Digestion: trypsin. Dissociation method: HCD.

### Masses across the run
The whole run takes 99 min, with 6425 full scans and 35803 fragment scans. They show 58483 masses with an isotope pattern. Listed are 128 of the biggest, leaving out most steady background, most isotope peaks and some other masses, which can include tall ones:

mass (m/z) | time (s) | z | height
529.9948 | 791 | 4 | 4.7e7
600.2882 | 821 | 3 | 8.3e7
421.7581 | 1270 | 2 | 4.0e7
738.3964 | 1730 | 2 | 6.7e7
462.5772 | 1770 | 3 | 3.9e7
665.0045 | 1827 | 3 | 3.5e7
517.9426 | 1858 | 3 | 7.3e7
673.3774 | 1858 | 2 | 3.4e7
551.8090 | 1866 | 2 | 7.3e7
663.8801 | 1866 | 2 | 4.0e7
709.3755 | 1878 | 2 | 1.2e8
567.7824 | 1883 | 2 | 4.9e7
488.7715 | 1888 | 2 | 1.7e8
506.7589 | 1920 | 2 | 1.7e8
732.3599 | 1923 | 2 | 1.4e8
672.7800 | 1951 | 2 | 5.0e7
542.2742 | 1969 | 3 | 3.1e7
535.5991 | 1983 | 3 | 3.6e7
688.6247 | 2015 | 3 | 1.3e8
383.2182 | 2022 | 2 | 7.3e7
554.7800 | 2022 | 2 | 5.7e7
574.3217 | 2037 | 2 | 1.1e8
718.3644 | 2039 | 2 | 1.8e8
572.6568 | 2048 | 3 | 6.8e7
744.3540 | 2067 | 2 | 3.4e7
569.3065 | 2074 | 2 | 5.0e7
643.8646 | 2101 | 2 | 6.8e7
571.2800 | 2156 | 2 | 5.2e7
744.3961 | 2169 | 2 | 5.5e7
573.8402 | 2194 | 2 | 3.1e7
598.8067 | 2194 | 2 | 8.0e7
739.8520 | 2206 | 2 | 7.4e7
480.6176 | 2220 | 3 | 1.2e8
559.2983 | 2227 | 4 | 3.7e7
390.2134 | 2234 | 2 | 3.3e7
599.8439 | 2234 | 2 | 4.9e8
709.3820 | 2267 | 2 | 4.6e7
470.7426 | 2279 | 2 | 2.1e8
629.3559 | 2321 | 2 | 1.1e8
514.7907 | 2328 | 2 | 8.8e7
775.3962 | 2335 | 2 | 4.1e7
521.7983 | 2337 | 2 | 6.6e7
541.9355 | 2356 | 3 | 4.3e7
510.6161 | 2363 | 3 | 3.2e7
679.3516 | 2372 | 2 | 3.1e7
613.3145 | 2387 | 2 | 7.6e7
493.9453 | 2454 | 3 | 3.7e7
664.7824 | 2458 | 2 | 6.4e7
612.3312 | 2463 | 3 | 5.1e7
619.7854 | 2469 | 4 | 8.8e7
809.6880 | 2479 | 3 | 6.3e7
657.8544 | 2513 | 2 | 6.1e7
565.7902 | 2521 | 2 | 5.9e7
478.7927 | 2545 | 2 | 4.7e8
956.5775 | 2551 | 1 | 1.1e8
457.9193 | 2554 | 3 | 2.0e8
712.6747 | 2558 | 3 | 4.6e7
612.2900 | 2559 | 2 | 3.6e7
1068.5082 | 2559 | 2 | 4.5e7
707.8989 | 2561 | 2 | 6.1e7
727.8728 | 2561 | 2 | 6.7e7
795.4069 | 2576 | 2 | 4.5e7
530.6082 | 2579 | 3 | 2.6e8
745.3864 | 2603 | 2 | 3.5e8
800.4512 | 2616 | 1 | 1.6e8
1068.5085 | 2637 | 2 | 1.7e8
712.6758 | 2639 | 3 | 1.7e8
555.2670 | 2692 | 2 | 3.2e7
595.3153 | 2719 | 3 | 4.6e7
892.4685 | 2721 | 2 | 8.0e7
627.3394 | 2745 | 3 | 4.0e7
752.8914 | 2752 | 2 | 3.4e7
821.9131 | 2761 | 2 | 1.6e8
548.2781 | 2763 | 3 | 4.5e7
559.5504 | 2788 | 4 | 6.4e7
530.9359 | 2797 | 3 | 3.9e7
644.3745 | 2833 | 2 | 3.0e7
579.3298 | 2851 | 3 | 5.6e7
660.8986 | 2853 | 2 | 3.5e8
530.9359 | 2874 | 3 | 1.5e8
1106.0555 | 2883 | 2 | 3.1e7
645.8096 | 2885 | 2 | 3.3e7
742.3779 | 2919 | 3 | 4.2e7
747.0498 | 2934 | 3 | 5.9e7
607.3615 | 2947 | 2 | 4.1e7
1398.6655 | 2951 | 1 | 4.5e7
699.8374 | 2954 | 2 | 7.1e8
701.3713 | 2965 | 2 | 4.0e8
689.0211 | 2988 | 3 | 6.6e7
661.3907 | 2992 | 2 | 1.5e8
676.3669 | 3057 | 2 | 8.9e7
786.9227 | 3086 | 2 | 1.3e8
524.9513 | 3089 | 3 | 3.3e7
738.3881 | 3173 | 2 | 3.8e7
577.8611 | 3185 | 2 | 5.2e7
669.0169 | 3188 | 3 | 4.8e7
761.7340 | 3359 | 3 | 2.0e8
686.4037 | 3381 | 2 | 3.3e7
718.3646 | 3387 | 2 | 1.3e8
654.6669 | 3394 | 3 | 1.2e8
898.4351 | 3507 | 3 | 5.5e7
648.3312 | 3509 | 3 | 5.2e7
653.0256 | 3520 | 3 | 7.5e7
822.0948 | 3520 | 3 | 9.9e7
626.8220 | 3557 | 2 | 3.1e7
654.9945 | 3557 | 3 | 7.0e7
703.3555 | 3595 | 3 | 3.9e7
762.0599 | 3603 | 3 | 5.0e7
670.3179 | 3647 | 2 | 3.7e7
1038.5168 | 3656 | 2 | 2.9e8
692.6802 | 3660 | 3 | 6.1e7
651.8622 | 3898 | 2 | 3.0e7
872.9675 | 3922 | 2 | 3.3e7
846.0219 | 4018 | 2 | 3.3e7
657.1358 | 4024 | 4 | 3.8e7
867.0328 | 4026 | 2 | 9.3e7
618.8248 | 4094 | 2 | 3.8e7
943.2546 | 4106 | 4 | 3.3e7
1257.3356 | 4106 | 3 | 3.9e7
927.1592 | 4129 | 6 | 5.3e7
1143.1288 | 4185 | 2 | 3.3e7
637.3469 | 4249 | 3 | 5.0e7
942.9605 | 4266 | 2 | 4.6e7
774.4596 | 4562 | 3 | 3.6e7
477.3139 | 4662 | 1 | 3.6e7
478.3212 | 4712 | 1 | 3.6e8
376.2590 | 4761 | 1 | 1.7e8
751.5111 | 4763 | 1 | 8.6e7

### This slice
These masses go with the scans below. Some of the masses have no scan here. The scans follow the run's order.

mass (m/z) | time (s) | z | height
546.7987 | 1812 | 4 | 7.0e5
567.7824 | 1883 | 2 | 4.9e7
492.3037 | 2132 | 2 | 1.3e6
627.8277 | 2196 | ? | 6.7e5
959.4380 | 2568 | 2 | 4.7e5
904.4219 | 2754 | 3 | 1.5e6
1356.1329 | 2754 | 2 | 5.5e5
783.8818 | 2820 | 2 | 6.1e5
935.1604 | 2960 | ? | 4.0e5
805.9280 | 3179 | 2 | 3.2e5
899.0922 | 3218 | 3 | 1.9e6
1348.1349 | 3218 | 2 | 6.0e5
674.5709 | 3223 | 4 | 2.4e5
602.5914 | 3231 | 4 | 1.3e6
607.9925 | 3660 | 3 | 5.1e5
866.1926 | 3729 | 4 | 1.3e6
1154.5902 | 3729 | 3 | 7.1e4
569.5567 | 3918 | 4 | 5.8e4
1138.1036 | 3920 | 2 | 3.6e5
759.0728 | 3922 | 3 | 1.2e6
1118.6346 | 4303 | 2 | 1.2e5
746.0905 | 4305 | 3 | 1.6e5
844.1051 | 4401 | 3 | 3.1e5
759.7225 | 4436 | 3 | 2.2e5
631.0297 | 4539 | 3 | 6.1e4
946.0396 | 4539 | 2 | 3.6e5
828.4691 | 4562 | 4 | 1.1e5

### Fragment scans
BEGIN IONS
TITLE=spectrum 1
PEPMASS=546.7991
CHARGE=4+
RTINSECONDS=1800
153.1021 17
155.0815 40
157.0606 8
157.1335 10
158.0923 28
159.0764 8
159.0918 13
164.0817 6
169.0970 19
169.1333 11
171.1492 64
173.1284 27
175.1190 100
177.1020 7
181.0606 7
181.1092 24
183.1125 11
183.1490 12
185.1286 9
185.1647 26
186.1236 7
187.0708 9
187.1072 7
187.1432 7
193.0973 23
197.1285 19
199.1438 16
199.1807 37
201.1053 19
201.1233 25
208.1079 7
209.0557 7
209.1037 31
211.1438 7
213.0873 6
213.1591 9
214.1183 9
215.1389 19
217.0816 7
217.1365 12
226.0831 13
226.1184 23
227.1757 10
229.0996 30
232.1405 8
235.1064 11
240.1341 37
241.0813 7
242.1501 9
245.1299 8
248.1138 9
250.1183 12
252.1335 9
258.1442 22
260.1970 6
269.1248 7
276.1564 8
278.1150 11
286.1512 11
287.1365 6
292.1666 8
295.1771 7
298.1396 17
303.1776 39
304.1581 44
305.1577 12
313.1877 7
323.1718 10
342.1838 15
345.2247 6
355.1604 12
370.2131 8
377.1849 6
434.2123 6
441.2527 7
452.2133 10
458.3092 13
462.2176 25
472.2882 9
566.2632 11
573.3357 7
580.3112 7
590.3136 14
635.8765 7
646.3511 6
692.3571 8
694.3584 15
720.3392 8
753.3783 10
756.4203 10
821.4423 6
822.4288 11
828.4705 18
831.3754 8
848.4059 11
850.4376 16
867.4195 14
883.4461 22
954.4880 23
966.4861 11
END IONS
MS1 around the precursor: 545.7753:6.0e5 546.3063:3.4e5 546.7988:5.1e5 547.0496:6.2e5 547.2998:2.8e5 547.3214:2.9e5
Ion assignments: 171.1492 = a2, 462.2176 = y4, 258.1442 = y2-18, 199.1438 = b2, 590.3136 = y5, 867.4195 = y7, 966.4861 = y8, 753.3783 = y6, 276.1564 = y2, 434.2123 = y7^2+
Peptide matches: {"VVPGPAEKPMIVVNYKGEEK": "90%"}

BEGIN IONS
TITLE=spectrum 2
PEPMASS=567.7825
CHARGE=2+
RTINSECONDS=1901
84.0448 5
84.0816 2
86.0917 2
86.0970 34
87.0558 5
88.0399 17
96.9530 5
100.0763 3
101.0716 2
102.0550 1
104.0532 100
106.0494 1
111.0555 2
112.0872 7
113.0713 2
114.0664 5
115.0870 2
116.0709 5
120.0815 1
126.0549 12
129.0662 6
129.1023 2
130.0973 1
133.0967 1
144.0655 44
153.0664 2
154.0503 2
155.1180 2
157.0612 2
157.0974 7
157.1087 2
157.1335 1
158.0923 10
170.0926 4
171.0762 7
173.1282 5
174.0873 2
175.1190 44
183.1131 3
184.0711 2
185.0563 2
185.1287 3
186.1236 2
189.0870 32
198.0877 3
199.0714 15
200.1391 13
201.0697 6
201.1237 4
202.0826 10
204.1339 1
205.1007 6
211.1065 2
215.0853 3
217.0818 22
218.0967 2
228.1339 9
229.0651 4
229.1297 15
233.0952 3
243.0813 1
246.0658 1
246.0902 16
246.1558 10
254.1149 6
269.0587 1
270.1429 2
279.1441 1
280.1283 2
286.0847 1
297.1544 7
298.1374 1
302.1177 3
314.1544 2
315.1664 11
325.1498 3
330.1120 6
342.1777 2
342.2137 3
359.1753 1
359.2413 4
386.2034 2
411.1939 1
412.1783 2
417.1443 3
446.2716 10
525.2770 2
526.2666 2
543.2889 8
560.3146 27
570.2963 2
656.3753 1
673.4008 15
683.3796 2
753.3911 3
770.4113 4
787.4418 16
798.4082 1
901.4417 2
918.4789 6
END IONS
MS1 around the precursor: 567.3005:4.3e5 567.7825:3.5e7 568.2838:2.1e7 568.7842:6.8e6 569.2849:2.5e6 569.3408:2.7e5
Ion assignments: 104.0532 = Imm-M, 175.1190 = y1, 86.0970 = Imm-L/I, 189.0870 = a2, 560.3146 = y5, 217.0818 = b2, 88.0399 = a1, 787.4418 = y7, 246.0902 = int. MN, 199.0714 = b2-18, 229.1297 = y2-17, 673.4008 = y6, 200.1391 = int. NI-28, 315.1664 = int. INS, 246.1558 = y2, 158.0923 = y1-17, 202.0826 = int. NS, 446.2716 = y4, 228.1339 = int. NI, 543.2889 = y5-17, 297.1544 = int. INS-18, 112.0872 = Imm-R-17, 330.1120 = b3-18, 205.1007 = int. TM-28, 918.4789 = y8, 87.0558 = Imm-N, 173.1282 = int. SL-28, 770.4113 = y7-17, 359.2413 = y3, 201.1237 = int. SL, 342.2137 = y3-17, 215.0853 = int. TM-18, 183.1131 = int. SL-18, 185.1287 = int. LA, 233.0952 = int. TM, 184.0711 = int. NS-18, 174.0873 = int. NS-28, 218.0967 = int. MN-28, 157.1087 = y1-18, 386.2034 = int. NSLA, 342.1777 = int. NIN, 359.1753 = int. MNI, 656.3753 = y6-17, 157.1335 = int. LA-28
Peptide matches: {"DTMNINSLAR": "99%"}

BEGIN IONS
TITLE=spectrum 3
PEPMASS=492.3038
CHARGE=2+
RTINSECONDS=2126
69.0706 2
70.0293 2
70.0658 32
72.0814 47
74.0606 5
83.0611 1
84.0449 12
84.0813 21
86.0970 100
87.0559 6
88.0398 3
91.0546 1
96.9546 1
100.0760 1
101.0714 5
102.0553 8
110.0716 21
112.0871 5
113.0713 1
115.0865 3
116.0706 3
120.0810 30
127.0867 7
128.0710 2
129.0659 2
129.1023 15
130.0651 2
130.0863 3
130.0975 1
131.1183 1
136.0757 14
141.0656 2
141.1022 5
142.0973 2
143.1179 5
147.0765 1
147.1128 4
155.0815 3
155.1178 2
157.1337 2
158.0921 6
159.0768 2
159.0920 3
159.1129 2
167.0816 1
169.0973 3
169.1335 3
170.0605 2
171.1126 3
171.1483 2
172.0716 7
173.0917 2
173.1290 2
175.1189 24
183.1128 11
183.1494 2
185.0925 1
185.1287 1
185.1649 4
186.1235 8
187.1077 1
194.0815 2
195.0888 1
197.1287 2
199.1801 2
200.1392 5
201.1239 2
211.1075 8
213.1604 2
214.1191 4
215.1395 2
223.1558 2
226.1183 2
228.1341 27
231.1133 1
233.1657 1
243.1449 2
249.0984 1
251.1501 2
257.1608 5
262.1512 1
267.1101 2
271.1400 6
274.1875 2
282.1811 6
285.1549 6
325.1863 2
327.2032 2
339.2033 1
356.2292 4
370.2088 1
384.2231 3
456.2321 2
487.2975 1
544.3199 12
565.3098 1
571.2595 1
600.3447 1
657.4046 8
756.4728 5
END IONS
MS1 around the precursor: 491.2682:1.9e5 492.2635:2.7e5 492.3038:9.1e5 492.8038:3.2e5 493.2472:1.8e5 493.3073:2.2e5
Ion assignments: 86.0970 = Imm-L/I, 72.0814 = Imm-V, 228.1341 = b2, 175.1189 = y1, 544.3199 = y5, 657.4046 = y6, 186.1235 = int. NV-28, 211.1075 = b2-17, 172.0716 = int. GN, 87.0559 = Imm-N, 271.1400 = int. GNV, 158.0921 = y1-17, 285.1549 = int. LGN, 112.0871 = Imm-R-17, 257.1608 = y2-17, 756.4728 = y7, 143.1179 = int. LG-28, 200.1392 = a2, 185.1649 = int. VL-28, 214.1191 = int. NV, 356.2292 = y3-17, 171.1126 = int. LG, 384.2231 = int. NVLG, 274.1875 = y2, 213.1604 = int. VL, 327.2032 = b3, 370.2088 = int. GNVV, 487.2975 = y4
Peptide matches: {"LNVLGNVVR": "99%"}

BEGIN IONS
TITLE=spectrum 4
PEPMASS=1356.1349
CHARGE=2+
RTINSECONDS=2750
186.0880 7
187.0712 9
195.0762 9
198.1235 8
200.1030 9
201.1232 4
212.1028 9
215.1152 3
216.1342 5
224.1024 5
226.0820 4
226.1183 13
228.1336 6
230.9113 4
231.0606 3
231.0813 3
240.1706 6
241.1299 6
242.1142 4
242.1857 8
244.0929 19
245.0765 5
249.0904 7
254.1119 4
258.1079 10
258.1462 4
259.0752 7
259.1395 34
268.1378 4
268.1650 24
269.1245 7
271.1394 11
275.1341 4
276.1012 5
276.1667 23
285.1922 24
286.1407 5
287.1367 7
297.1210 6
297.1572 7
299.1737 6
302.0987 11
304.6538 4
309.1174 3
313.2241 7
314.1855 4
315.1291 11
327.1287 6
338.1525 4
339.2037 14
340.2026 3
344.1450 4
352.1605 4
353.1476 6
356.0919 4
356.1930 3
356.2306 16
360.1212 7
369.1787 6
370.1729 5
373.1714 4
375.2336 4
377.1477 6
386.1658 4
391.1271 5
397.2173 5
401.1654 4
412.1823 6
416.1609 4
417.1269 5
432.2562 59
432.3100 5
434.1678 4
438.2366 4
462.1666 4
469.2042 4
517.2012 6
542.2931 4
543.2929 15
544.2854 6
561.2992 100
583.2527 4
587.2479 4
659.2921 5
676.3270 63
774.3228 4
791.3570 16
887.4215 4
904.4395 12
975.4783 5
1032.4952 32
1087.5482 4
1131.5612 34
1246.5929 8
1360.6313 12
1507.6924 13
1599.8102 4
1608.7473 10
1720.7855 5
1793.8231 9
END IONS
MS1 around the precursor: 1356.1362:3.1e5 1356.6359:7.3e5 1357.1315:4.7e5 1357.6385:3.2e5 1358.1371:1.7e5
Ion assignments: 561.2992 = y5, 676.3270 = y6, 432.2562 = y4, 259.1395 = y2-17, 1131.5612 = y11, 1032.4952 = y10, 268.1650 = b2-17, 285.1922 = b2, 276.1667 = y2, 244.0929 = int. DQ, 356.2306 = b3, 791.3570 = y7, 543.2929 = y5-18, 339.2037 = b3-17, 1507.6924 = y14, 1360.6313 = y13, 904.4395 = y8, 302.0987 = int. DEG, 315.1291 = int. ADQ, 1608.7473 = y15, 258.1079 = int. AAD, 1793.8231 = y17, 187.0712 = int. AD, 1246.5929 = y12, 287.1367 = int. TGQ, 186.0880 = int. GQ, 269.1245 = int. TGQ-18, 249.0904 = int. M(+15.99)T, 228.1336 = int. VGA, 377.1477 = int. QM(+15.99)T, 286.1407 = int. EGV, 245.0765 = int. DE, 391.1271 = int. DQM(+15.99), 659.2921 = y6-17, 276.1012 = int. QM(+15.99), 417.1269 = int. DDEG, 975.4783 = y9, 344.1450 = int. LDD, 375.2336 = y3, 201.1232 = int. VT, 258.1462 = int. GVT, 434.1678 = int. QM(+15.99)TG, 386.1658 = int. AADQ, 462.1666 = int. ADQM(+15.99), 542.2931 = b5, 401.1654 = int. DEGV, 774.3228 = y7-17, 231.0813 = int. M(+15.99)T-18, 231.0606 = int. DD
Peptide matches: {"LK(+43.01)AADQM(+15.99)TGQTFNDVGALDDEGVTR": "85%"}

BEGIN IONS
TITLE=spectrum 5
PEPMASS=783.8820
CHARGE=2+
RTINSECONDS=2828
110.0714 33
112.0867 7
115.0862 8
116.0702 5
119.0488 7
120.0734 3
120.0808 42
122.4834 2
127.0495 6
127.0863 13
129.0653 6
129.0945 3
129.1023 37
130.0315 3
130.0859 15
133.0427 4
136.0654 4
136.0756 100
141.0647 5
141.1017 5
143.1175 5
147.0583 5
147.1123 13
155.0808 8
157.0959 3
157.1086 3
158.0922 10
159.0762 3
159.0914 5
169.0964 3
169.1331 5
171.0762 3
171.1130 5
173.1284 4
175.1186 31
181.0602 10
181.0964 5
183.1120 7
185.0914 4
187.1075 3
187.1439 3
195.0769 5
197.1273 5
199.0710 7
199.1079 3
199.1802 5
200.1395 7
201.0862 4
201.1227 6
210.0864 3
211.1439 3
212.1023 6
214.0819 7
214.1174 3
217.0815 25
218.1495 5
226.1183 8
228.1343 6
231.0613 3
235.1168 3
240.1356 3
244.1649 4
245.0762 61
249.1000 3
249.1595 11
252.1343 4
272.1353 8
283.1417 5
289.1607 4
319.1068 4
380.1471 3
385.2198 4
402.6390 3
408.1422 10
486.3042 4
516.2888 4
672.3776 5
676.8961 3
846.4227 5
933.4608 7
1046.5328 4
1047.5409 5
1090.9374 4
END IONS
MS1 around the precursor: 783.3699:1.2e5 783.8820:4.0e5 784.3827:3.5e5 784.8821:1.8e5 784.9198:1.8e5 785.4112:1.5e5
Ion assignments: 136.0756 = Imm-Y, 245.0762 = b2, 175.1186 = y1, 217.0815 = a2, 408.1422 = b3, 158.0922 = y1-17, 272.1353 = y2-17, 112.0867 = Imm-R-17, 933.4608 = y9, 228.1343 = int. GGL, 846.4227 = y8, 1047.5409 = y10 iso1, 672.3776 = y7, 516.2888 = y5, 1046.5328 = y10, 319.1068 = int. SC(+71.04)G, 385.2198 = y3-17, 289.1607 = y2, 380.1471 = a3, 214.1174 = int. GVG, 157.1086 = y1-18
Peptide matches: {"DEYILSC(+71.04)GVGGLNR": "90%"}

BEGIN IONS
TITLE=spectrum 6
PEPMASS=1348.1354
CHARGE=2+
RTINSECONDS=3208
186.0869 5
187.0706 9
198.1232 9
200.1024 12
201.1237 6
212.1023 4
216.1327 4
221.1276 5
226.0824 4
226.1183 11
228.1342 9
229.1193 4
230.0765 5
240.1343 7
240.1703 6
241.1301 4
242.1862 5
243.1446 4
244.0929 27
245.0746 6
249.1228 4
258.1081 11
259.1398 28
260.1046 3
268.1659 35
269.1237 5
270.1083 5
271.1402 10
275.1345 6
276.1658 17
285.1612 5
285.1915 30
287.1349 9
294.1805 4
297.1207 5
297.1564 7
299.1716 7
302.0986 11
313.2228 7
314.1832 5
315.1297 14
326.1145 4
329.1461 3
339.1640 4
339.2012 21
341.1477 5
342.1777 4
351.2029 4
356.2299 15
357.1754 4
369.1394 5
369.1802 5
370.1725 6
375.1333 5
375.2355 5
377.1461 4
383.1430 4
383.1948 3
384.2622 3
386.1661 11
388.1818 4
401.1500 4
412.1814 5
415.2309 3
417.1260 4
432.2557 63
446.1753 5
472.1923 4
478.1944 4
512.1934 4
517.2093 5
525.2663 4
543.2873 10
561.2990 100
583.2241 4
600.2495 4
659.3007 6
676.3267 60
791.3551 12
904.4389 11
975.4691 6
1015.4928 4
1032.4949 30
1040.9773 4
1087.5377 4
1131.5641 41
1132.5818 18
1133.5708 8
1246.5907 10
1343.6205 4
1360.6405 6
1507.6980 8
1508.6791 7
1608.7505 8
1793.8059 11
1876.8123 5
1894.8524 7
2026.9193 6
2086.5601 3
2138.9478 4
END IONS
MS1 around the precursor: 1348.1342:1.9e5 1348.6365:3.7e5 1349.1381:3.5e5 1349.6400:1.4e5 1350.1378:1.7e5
Relative to scan 4, the neutral mass is about 16.00 Da lighter. Recurring here: scan 4's y9, y10, y11, y12, y13, y14, y15 and y17.
Ion assignments: 561.2990 = y5, 432.2557 = y4, 676.3267 = y6, 1131.5641 = y11, 268.1659 = b2-17, 285.1915 = b2, 1032.4949 = y10, 259.1398 = y2-17, 244.0929 = int. DQ, 339.2012 = b3-17, 276.1658 = y2, 356.2299 = b3, 315.1297 = int. ADQ, 791.3551 = y7, 258.1081 = int. AAD, 386.1661 = int. AADQ, 302.0986 = int. DEG, 904.4389 = y8, 1793.8059 = y17, 1246.5907 = y12, 543.2873 = y5-18, 287.1349 = int. TGQ, 228.1342 = int. VGA, 187.0706 = int. AD, 1507.6980 = y14, 1608.7505 = y15, 1894.8524 = y18, 201.1237 = int. VT, 1360.6405 = y13, 245.0746 = int. DE, 975.4691 = y9, 659.3007 = y6-17, 269.1237 = int. TGQ-18, 186.0869 = int. GQ, 375.1333 = int. DQM, 221.1276 = int. TF-28, 230.0765 = int. ND, 375.2355 = y3, 314.1832 = int. K(+43.01)AA, 229.1193 = int. LD, 357.1754 = int. GALD, 249.1228 = int. TF, 417.1260 = int. DDEG, 1343.6205 = y13-17, 525.2663 = b5-17, 478.1944 = int. TFND, 243.1446 = int. K(+43.01)A, 377.1461 = int. FND, 388.1818 = int. TGQT, 329.1461 = int. NDV, 415.2309 = y4-17, 260.1046 = int. QM
Peptide matches: {"LK(+43.01)AADQMTGQTFNDVGALDDEGVTR": "85%"}

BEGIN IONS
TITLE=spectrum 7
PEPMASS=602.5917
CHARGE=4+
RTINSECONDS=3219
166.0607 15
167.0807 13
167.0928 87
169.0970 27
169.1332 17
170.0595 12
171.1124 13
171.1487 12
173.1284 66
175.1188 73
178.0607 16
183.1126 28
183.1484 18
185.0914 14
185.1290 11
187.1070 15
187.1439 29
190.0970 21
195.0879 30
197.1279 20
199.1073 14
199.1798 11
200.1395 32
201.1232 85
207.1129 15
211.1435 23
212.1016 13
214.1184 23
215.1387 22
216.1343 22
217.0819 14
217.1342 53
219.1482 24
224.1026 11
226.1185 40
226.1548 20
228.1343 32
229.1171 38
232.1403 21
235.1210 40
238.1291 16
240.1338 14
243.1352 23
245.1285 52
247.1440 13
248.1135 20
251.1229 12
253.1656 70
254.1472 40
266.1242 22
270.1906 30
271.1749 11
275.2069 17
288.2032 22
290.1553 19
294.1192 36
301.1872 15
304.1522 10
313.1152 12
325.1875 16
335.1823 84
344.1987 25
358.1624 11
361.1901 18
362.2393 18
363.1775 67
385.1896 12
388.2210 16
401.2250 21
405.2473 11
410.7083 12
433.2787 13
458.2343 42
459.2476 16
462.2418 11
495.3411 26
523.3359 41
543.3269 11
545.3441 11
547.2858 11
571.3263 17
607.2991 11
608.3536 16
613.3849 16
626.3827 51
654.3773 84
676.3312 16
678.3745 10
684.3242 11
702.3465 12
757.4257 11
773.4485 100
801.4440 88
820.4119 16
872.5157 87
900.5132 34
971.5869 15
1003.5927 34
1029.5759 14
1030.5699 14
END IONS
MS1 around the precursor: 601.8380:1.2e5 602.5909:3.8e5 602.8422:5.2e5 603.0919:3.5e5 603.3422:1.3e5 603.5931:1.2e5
Ion assignments: nothing assigned
Peptide matches: unidentified

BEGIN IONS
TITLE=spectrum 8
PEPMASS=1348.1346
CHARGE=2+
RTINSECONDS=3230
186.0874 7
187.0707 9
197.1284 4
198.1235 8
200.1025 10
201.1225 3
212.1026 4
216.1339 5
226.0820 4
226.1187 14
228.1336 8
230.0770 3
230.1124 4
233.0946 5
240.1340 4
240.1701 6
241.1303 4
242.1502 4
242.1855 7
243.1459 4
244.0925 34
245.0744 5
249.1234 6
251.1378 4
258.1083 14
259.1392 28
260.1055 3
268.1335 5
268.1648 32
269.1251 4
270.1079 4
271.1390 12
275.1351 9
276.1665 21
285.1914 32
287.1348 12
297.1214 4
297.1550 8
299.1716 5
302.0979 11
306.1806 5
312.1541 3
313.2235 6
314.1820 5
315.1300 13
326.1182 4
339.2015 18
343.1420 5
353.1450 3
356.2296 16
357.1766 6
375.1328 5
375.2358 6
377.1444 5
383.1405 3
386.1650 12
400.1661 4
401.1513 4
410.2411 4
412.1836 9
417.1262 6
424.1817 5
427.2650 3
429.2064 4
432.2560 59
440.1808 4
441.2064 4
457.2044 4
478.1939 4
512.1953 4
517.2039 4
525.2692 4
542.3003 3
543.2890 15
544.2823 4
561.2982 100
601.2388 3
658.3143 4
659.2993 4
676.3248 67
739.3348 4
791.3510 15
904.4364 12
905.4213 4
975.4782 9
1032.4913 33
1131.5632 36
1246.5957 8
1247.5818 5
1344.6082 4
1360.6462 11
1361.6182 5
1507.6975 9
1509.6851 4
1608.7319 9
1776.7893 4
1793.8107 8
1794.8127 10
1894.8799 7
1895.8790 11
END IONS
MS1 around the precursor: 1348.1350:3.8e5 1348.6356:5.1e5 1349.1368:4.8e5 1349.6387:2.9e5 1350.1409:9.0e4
The same precursor as scan 6 and at about the same time. Recurring here: scan 6's y10, y11, y12, y13, y14, y15, y17 and y18.
Ion assignments: 561.2982 = y5, 676.3248 = y6, 432.2560 = y4, 1131.5632 = y11, 244.0925 = int. DQ, 1032.4913 = y10, 268.1648 = b2-17, 285.1914 = b2, 259.1392 = y2-17, 276.1665 = y2, 339.2015 = b3-17, 356.2296 = b3, 543.2890 = y5-18, 791.3510 = y7, 258.1083 = int. AAD, 315.1300 = int. ADQ, 386.1650 = int. AADQ, 287.1348 = int. TGQ, 904.4364 = y8, 1360.6462 = y13, 302.0979 = int. DEG, 1895.8790 = y18 iso1, 1794.8127 = y17 iso1, 1608.7319 = y15, 187.0707 = int. AD, 975.4782 = y9, 1507.6975 = y14, 228.1336 = int. VGA, 1793.8107 = y17, 1246.5957 = y12, 1894.8799 = y18, 186.0874 = int. GQ, 417.1262 = int. DDEG, 357.1766 = int. GALD, 249.1234 = int. TF, 375.2358 = y3, 377.1444 = int. FND, 245.0744 = int. DE, 375.1328 = int. DQM, 314.1820 = int. K(+43.01)AA, 233.0946 = int. MT, 525.2692 = b5-17, 659.2993 = y6-17, 212.1026 = int. QT-18, 478.1939 = int. TFND, 658.3143 = y6-18, 410.2411 = b4-17, 429.2064 = int. K(+43.01)AAD, 269.1251 = int. TGQ-18, 243.1459 = int. K(+43.01)A, 242.1502 = int. GAL, 230.1124 = int. QT, 1776.7893 = y17-17, 260.1055 = int. QM, 230.0770 = int. ND, 542.3003 = b5, 201.1225 = int. VT, 427.2650 = b4
Peptide matches: {"LK(+43.01)AADQMTGQTFNDVGALDDEGVTR": "85%", "(+43.01)-LKAADQMTGQTFNDVGALDDEGVTR": "5%"}
The fragments leave the site open.

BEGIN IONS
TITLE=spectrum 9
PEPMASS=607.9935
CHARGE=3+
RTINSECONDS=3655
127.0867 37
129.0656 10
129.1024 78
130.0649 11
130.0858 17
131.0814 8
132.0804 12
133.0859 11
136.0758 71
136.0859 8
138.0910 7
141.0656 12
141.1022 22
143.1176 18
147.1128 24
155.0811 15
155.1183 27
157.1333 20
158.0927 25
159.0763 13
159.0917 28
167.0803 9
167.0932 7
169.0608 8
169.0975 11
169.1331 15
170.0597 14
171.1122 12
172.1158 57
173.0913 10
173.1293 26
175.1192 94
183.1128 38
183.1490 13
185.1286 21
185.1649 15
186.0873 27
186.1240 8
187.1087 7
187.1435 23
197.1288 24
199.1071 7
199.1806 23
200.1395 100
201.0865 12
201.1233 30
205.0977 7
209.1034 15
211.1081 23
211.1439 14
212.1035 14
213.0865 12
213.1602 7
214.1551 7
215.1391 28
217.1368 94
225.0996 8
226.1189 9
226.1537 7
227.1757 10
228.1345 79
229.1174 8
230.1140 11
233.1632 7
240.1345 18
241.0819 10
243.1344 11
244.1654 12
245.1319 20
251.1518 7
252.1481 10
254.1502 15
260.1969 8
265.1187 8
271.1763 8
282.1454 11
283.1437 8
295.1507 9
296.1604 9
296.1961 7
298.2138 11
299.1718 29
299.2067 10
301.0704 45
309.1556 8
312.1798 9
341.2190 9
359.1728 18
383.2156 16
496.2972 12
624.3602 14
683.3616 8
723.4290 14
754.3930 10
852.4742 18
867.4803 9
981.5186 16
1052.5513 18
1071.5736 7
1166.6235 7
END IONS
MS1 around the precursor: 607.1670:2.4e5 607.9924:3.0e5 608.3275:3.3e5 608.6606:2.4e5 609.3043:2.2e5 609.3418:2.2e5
Ion assignments: 217.1368 = a2, 175.1192 = y1, 158.0927 = y1-17, 245.1319 = b2, 1052.5513 = y9, 852.4742 = y7, 359.1728 = b3, 383.2156 = y3, 981.5186 = y8, 624.3602 = y5, 723.4290 = y6, 496.2972 = y4, 295.1507 = y2-17, 312.1798 = y2
Peptide matches: {"MLNLANLAEEVQIAHR": "99%"}

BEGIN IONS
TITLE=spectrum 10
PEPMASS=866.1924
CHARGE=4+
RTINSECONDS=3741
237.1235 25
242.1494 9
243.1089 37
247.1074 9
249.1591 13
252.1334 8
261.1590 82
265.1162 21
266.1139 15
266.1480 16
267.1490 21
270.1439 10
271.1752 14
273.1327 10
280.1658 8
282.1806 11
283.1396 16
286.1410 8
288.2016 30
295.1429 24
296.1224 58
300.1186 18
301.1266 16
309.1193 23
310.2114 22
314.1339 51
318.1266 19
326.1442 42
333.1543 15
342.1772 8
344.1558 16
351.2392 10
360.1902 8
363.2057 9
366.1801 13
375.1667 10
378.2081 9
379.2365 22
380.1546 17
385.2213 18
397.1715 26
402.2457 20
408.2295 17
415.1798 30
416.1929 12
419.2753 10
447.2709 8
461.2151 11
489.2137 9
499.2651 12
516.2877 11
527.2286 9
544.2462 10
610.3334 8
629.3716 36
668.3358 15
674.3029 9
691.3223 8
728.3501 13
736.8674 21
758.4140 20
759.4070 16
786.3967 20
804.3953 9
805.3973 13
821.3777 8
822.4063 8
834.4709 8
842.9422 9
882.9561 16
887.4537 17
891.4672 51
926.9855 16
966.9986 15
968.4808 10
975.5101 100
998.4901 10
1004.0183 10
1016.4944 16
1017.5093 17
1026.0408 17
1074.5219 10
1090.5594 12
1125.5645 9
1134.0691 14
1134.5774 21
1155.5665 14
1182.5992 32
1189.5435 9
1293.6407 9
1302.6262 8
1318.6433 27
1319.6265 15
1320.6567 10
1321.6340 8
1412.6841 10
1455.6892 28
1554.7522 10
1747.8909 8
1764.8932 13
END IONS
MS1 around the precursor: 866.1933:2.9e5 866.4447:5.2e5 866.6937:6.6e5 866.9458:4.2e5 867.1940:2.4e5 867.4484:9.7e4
Ion assignments: 975.5101 = y16^2+, 261.1590 = b2, 296.1224 = int. PSE-18, 891.4672 = y14^2+, 314.1339 = int. PSE, 326.1442 = int. NQT-18, 243.1089 = int. NQ, 629.3716 = y5, 1182.5992 = y20^2+, 288.2016 = y2, 415.1798 = int. PSET, 1455.6892 = y11-17, 1318.6433 = y10-17, 237.1235 = int. TY-28, 295.1429 = int. FF, 310.2114 = int. PLV, 379.2365 = int. PAPL, 267.1490 = int. FF-28, 265.1162 = int. TY, 1134.5774 = y19^2+ iso1, 736.8674 = y11^2+, 758.4140 = y6, 786.3967 = y12^2+, 402.2457 = y3, 318.1266 = int. SET, 300.1186 = int. SET-18, 385.2213 = y3-17, 408.2295 = b3, 887.4537 = y7, 1017.5093 = y17-17^2+, 1026.0408 = y17^2+, 882.9561 = y14-17^2+, 926.9855 = y15^2+, 344.1558 = int. NQT, 266.1480 = int. PAP, 1016.4944 = y8, 301.1266 = int. HY, 668.3358 = y10^2+, 966.9986 = y16-17^2+, 333.1543 = int. FAN, 271.1752 = y2-17, 1155.5665 = y9-17, 1134.0691 = y19^2+, 1764.8932 = y14-17, 805.3973 = b7-17, 366.1801 = int. FFA, 728.3501 = y11-17^2+, 1090.5594 = y18^2+, 499.2651 = y4-17, 282.1806 = int. APL, 516.2877 = y4, 461.2151 = int. FANQ, 1554.7522 = y12-17, 998.4901 = y8-18, 1320.6567 = y22^2+, 270.1439 = int. TPA, 273.1327 = int. HY-28, 842.9422 = y13^2+, 1125.5645 = y19-17^2+, 804.3953 = b7-18, 247.1074 = int. TY-18, 252.1334 = int. TPA-18, 447.2709 = int. PLVH, 342.1772 = int. LNN, 822.4063 = b7, 610.3334 = int. PLVHY
Peptide matches: {"IFFANQTYLPSETPAPLVHYREEELNNLR": "99%"}

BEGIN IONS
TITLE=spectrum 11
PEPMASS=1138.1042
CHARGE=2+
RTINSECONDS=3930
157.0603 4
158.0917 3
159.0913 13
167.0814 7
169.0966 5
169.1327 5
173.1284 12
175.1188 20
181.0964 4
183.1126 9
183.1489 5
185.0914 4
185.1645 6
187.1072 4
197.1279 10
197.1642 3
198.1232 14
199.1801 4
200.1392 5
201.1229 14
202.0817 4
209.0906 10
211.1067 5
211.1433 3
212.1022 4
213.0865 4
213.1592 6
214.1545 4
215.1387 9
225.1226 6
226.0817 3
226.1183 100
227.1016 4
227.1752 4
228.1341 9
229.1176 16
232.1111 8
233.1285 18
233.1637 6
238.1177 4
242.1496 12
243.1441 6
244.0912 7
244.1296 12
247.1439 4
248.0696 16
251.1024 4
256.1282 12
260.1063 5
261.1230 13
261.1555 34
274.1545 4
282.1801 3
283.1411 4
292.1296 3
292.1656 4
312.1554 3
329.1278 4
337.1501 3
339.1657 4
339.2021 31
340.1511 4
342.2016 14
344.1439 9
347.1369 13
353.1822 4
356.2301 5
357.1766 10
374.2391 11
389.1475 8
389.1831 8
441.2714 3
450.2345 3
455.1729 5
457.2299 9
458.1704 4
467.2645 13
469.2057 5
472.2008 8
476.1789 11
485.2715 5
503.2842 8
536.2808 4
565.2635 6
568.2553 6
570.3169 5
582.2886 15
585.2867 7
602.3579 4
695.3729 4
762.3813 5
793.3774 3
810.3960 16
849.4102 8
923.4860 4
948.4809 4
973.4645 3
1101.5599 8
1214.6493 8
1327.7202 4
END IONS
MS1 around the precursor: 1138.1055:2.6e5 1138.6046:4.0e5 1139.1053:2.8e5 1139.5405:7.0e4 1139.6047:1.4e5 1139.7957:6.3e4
Ion assignments: 261.1555 = y2, 244.1296 = y2-17, 374.2391 = y3, 1101.5599 = b9, 503.2842 = y4, 1214.6493 = b10, 849.4102 = y7, 243.1441 = y2-18, 356.2301 = y3-18, 485.2715 = y4-18, 762.3813 = y6, 292.1656 = b2, 602.3579 = y5, 948.4809 = y8, 274.1545 = b2-18, 1327.7202 = b11
Peptide matches: {"KYPQLQDLDILVSC(+57.02)VEINK": "90%"}

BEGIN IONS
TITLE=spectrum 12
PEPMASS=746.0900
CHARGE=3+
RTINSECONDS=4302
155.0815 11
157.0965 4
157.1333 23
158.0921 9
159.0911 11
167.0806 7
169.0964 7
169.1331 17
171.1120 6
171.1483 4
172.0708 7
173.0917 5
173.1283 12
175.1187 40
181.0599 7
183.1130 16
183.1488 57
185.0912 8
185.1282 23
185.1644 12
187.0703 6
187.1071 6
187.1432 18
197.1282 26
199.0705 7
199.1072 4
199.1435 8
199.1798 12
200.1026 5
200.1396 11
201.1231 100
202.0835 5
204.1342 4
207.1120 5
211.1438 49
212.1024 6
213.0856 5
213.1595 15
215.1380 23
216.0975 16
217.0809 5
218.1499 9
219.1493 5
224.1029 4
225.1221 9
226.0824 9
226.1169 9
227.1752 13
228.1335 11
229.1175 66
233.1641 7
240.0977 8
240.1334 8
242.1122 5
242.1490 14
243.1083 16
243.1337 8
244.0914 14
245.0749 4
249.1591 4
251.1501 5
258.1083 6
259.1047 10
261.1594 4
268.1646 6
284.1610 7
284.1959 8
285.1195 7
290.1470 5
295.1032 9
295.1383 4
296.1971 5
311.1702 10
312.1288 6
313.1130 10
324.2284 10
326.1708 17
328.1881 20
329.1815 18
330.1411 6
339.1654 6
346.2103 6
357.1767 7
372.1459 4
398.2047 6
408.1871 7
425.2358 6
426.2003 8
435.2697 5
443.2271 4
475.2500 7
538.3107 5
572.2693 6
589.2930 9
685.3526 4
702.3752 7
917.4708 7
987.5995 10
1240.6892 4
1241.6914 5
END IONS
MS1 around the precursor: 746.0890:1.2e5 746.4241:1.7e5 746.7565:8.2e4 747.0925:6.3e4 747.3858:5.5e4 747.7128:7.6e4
Ion assignments: 201.1231 = a2, 229.1175 = b2, 328.1881 = b3, 329.1815 = y3-17, 243.1083 = int. NGA, 242.1490 = int. GAL, 200.1396 = y2-18, 259.1047 = int. SNG, 324.2284 = int. LIP, 589.2930 = y5, 218.1499 = y2, 917.4708 = y8, 357.1767 = int. LNE, 475.2500 = y4, 702.3752 = y6, 330.1411 = int. SNGA, 346.2103 = y3, 339.1654 = int. LNE-18, 572.2693 = y5-17, 1241.6914 = y11 iso1, 1240.6892 = y11, 443.2271 = int. SQLN, 685.3526 = y6-17
Peptide matches: {"DLVLSNGALIPLLSQLNEQAK": "90%"}

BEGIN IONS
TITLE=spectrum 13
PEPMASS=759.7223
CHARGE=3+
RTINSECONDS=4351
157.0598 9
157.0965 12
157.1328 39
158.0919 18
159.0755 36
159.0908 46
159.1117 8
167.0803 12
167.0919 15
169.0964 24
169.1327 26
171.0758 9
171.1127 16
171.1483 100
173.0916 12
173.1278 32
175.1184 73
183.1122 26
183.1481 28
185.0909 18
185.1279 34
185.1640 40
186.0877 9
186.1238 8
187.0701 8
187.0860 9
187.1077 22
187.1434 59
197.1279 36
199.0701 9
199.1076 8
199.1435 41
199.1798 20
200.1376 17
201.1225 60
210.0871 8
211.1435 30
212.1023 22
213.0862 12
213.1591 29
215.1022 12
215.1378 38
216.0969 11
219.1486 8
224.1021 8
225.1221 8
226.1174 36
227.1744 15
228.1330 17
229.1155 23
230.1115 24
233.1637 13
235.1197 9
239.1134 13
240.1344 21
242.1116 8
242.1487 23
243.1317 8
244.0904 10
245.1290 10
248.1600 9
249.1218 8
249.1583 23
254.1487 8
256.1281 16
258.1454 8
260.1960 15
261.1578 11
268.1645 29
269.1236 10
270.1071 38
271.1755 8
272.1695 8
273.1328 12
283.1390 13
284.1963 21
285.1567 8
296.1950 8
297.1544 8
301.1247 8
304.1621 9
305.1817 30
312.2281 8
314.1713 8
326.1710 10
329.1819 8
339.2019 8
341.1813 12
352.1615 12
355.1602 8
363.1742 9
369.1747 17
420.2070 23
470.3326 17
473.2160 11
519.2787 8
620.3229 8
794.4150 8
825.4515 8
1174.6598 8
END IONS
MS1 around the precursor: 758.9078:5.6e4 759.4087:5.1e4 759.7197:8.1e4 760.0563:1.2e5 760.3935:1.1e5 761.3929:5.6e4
Ion assignments: nothing assigned
Peptide matches: not identified

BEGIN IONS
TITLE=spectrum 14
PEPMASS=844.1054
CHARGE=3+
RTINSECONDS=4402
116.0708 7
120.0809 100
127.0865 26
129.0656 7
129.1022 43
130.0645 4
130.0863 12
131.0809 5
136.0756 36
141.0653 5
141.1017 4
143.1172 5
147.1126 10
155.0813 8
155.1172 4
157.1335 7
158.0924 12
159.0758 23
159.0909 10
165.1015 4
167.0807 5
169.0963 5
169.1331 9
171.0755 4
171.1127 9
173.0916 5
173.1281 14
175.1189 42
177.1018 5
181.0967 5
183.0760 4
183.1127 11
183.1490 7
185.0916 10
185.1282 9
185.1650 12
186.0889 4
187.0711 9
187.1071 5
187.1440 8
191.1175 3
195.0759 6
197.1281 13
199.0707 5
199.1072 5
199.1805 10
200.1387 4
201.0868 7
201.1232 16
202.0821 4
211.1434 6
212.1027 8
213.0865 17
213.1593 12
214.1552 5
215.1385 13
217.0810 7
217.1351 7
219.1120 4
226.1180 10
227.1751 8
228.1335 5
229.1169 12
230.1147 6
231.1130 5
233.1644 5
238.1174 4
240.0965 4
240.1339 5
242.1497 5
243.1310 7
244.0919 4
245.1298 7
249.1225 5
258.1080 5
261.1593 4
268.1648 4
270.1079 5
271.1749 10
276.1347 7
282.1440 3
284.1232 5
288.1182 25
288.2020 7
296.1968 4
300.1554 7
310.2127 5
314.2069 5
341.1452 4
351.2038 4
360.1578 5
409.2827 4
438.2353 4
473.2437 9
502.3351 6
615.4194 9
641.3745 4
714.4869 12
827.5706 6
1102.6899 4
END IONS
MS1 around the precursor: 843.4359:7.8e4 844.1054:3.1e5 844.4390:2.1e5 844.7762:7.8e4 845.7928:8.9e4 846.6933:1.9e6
Ion assignments: 120.0809 = Imm-F, 175.1189 = y1, 288.1182 = b3, 159.0758 = b2, 158.0924 = y1-17, 714.4869 = y6, 271.1749 = y2-17, 615.4194 = y5, 300.1554 = int. PTT, 288.2020 = y2, 827.5706 = y7, 502.3351 = y4, 131.0809 = a2, 141.0653 = b2-18, 314.2069 = int. VLT, 270.1079 = b3-18, 1102.6899 = y9, 296.1968 = int. VLT-18, 282.1440 = int. PTT-18
Peptide matches: {"TGEVPDPTTTDNAEFQLVLTIIR": "90%"}

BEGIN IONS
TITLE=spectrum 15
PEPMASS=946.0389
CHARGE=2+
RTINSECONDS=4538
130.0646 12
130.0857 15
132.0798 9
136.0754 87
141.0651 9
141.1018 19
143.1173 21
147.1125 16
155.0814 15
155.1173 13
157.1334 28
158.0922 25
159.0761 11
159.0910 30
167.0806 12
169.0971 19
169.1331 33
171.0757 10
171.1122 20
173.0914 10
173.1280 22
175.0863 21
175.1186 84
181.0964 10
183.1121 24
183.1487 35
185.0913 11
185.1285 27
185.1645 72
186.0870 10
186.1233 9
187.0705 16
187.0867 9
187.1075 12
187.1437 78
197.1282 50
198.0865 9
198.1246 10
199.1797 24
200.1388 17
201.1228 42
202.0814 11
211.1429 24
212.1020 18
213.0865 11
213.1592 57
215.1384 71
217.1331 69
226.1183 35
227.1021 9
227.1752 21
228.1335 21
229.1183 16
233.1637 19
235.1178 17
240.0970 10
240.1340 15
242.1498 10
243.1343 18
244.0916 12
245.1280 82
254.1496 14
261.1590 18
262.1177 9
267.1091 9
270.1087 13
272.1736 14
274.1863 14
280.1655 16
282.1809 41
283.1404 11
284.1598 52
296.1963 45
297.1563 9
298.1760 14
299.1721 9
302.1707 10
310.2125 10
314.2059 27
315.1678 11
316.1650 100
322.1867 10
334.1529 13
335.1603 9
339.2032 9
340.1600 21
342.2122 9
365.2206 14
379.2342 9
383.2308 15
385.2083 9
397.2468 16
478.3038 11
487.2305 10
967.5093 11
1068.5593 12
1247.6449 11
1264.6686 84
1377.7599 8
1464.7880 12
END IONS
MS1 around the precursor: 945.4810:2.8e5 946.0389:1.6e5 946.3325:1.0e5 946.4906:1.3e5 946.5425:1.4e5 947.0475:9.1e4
Ion assignments: 175.1186 = y1, 1264.6686 = y11, 185.1645 = a2, 213.1592 = b2, 284.1598 = int. TLS-18, 296.1963 = b3-18, 314.2059 = b3, 158.0922 = y1-17, 280.1655 = int. SLP-18, 397.2468 = int. SLPV, 298.1760 = int. SLP, 1068.5593 = y9, 1464.7880 = y13, 315.1678 = int. LSN, 1247.6449 = y11-17, 967.5093 = y8, 310.2125 = int. LPV, 302.1707 = int. TLS, 322.1867 = y2, 385.2083 = int. PVTS, 297.1563 = int. LSN-18, 1377.7599 = y12
Peptide matches: {"VITLSLPVTSMLSNLFR": "99%"}

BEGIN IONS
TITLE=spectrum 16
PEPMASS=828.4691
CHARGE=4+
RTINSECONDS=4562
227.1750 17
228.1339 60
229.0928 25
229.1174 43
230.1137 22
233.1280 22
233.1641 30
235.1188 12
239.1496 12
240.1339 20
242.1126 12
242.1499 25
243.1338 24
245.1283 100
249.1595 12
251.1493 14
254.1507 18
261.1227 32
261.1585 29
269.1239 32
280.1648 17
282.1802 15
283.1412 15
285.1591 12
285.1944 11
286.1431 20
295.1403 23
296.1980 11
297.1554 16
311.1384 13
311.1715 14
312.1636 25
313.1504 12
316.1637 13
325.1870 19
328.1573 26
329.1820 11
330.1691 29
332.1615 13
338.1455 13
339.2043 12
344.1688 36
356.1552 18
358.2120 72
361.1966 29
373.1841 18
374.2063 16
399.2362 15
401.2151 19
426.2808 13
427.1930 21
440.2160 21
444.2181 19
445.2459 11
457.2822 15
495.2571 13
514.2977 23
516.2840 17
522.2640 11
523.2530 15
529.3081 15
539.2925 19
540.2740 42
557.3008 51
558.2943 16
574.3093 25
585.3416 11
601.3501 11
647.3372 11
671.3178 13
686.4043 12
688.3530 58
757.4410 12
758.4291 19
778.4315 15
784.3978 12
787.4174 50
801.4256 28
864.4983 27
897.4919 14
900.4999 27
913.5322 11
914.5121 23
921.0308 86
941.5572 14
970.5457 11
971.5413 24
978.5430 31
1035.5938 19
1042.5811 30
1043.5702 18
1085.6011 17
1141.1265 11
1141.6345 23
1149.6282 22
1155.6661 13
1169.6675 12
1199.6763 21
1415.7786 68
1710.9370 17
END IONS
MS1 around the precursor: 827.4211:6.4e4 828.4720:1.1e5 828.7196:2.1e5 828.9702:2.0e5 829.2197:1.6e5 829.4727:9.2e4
Ion assignments: 921.0308 = y16^2+, 358.2120 = int. LPF, 688.3530 = y5, 557.3008 = b5, 787.4174 = y6, 540.2740 = b5-17, 344.1688 = y2-17, 978.5430 = y17^2+, 1042.5811 = y9, 361.1966 = y2, 801.4256 = b7, 864.4983 = y15^2+, 900.4999 = y7, 242.1499 = int. VAA, 574.3093 = y4, 312.1636 = b3-18, 971.5413 = y8, 914.5121 = b8, 1141.6345 = b10, 1149.6282 = y20^2+, 427.1930 = b4-17, 325.1870 = int. NLP, 401.2151 = b7^2+, 539.2925 = b5-18, 444.2181 = b4, 373.1841 = int. SK(+43.01)N, 1085.6011 = b19^2+, 1710.9370 = y15-17, 399.2362 = int. K(+43.01)NL, 457.2822 = int. PFLV, 529.3081 = a5, 897.4919 = b8-17, 311.1715 = int. VQT-18, 671.3178 = y5-17, 784.3978 = b7-17, 313.1504 = b3-17, 1141.1265 = y20-17^2+, 329.1820 = int. VQT, 585.3416 = int. PFLVQ
Peptide matches: {"ASK(+43.01)NLPFLVQTLDIGIRPYVAALVNNVWR": "60%", "(+43.01)-ASKNLPFLVQTLDIGIRPYVAALVNNVWR": "30%"}
The fragments leave the site open.

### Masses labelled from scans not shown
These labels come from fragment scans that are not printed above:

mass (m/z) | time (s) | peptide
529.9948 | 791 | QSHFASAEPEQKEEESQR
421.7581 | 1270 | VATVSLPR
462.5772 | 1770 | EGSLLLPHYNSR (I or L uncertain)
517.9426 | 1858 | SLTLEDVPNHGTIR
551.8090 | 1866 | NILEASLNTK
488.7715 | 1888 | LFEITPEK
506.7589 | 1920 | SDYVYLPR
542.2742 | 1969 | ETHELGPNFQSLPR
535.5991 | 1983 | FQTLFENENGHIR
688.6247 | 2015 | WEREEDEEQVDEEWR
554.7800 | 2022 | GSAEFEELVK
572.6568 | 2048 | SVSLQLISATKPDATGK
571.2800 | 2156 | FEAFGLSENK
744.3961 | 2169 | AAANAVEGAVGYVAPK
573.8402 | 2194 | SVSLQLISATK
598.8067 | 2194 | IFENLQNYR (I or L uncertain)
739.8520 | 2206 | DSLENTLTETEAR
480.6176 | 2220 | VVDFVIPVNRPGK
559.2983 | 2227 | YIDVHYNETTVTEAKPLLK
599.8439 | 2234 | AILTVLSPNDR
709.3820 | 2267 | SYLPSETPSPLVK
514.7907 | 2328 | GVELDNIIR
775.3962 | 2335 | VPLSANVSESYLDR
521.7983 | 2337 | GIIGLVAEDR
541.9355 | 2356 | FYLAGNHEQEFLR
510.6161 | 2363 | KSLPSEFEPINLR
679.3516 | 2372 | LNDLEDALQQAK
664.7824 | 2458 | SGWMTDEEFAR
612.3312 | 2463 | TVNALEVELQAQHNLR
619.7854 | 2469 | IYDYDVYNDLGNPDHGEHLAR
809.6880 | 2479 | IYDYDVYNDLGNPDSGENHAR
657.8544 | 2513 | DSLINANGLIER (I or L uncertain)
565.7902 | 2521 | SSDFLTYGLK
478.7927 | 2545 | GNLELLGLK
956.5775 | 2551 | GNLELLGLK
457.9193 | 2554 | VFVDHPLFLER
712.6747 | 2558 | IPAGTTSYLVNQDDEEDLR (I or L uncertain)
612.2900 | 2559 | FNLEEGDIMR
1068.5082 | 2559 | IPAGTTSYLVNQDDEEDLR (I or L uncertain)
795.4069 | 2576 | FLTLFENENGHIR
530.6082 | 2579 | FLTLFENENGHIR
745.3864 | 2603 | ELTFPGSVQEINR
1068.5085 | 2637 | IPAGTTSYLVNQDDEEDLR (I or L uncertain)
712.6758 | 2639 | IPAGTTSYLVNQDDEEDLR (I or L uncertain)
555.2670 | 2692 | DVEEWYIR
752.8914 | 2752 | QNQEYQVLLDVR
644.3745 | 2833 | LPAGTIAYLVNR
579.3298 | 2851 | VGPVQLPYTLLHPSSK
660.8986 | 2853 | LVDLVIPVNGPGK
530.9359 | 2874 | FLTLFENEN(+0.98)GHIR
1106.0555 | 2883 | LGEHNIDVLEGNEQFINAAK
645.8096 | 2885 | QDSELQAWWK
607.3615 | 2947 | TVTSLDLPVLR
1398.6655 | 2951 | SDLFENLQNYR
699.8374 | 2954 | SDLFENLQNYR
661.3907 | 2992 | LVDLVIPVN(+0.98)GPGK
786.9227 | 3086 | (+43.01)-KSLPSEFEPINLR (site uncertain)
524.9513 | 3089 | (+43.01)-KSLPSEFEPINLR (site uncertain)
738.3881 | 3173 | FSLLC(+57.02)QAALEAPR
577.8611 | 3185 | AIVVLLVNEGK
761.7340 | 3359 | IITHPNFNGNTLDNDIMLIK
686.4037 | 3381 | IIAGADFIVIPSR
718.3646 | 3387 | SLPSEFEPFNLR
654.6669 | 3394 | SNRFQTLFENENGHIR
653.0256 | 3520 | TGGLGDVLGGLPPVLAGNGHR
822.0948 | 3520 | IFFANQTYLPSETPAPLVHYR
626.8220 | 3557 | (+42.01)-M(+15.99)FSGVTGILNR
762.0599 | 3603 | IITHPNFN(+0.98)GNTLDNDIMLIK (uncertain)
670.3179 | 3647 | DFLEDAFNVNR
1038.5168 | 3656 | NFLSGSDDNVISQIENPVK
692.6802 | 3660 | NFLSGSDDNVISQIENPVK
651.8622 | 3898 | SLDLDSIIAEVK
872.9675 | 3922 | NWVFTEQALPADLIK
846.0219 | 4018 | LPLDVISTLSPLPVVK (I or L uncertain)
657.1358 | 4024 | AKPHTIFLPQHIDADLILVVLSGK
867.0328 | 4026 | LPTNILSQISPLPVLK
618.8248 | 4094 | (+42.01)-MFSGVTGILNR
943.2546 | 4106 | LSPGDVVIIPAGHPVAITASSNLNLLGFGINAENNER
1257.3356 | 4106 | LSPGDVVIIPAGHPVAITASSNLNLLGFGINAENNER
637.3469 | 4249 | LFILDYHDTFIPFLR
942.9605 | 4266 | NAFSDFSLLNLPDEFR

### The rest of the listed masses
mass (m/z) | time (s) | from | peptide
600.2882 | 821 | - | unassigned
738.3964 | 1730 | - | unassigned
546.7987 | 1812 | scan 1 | VVPGPAEKPMIVVNYKGEEK
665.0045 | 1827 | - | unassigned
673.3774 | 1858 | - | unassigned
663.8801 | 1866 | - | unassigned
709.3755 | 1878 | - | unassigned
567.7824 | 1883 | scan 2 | DTMNINSLAR
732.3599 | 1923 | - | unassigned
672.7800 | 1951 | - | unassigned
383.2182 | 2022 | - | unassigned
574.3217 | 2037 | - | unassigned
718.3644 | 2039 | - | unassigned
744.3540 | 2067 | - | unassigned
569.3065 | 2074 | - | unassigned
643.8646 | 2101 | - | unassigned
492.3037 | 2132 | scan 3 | LNVLGNVVR
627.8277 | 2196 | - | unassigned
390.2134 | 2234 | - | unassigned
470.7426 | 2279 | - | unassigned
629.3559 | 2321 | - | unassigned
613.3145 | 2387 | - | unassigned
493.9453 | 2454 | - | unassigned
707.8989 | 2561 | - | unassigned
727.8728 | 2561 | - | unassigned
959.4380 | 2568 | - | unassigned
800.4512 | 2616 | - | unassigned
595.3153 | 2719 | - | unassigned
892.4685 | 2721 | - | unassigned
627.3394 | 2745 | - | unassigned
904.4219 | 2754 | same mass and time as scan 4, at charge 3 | LK(+43.01)AADQM(+15.99)TGQTFNDVGALDDEGVTR
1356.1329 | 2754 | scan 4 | LK(+43.01)AADQM(+15.99)TGQTFNDVGALDDEGVTR
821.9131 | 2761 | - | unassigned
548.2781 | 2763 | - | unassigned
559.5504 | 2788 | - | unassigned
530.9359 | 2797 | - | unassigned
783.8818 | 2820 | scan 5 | DEYILSC(+71.04)GVGGLNR
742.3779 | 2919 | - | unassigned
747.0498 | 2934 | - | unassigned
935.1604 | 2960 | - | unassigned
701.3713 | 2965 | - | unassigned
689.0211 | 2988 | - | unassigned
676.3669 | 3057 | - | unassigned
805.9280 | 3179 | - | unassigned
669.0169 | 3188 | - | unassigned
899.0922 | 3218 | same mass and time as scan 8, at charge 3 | LK(+43.01)AADQMTGQTFNDVGALDDEGVTR (site uncertain)
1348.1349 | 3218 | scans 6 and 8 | LK(+43.01)AADQMTGQTFNDVGALDDEGVTR
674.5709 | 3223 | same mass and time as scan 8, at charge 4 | LK(+43.01)AADQMTGQTFNDVGALDDEGVTR (site uncertain)
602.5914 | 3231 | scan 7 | unassigned
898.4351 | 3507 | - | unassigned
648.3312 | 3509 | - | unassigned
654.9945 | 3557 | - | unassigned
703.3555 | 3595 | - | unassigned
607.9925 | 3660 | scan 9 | MLNLANLAEEVQIAHR
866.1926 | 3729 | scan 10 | IFFANQTYLPSETPAPLVHYREEELNNLR
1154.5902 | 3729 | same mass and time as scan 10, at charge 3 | IFFANQTYLPSETPAPLVHYREEELNNLR
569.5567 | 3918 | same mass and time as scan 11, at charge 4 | KYPQLQDLDILVSC(+57.02)VEINK
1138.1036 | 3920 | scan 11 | KYPQLQDLDILVSC(+57.02)VEINK
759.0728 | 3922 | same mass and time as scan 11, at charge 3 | KYPQLQDLDILVSC(+57.02)VEINK
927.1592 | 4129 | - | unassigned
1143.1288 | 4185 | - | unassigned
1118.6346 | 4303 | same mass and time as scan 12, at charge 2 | DLVLSNGALIPLLSQLNEQAK
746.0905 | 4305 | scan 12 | DLVLSNGALIPLLSQLNEQAK
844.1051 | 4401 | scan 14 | TGEVPDPTTTDNAEFQLVLTIIR
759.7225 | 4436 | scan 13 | unassigned
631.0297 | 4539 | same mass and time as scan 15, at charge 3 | VITLSLPVTSMLSNLFR
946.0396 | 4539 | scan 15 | VITLSLPVTSMLSNLFR
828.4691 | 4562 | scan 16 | ASK(+43.01)NLPFLVQTLDIGIRPYVAALVNNVWR (site uncertain)
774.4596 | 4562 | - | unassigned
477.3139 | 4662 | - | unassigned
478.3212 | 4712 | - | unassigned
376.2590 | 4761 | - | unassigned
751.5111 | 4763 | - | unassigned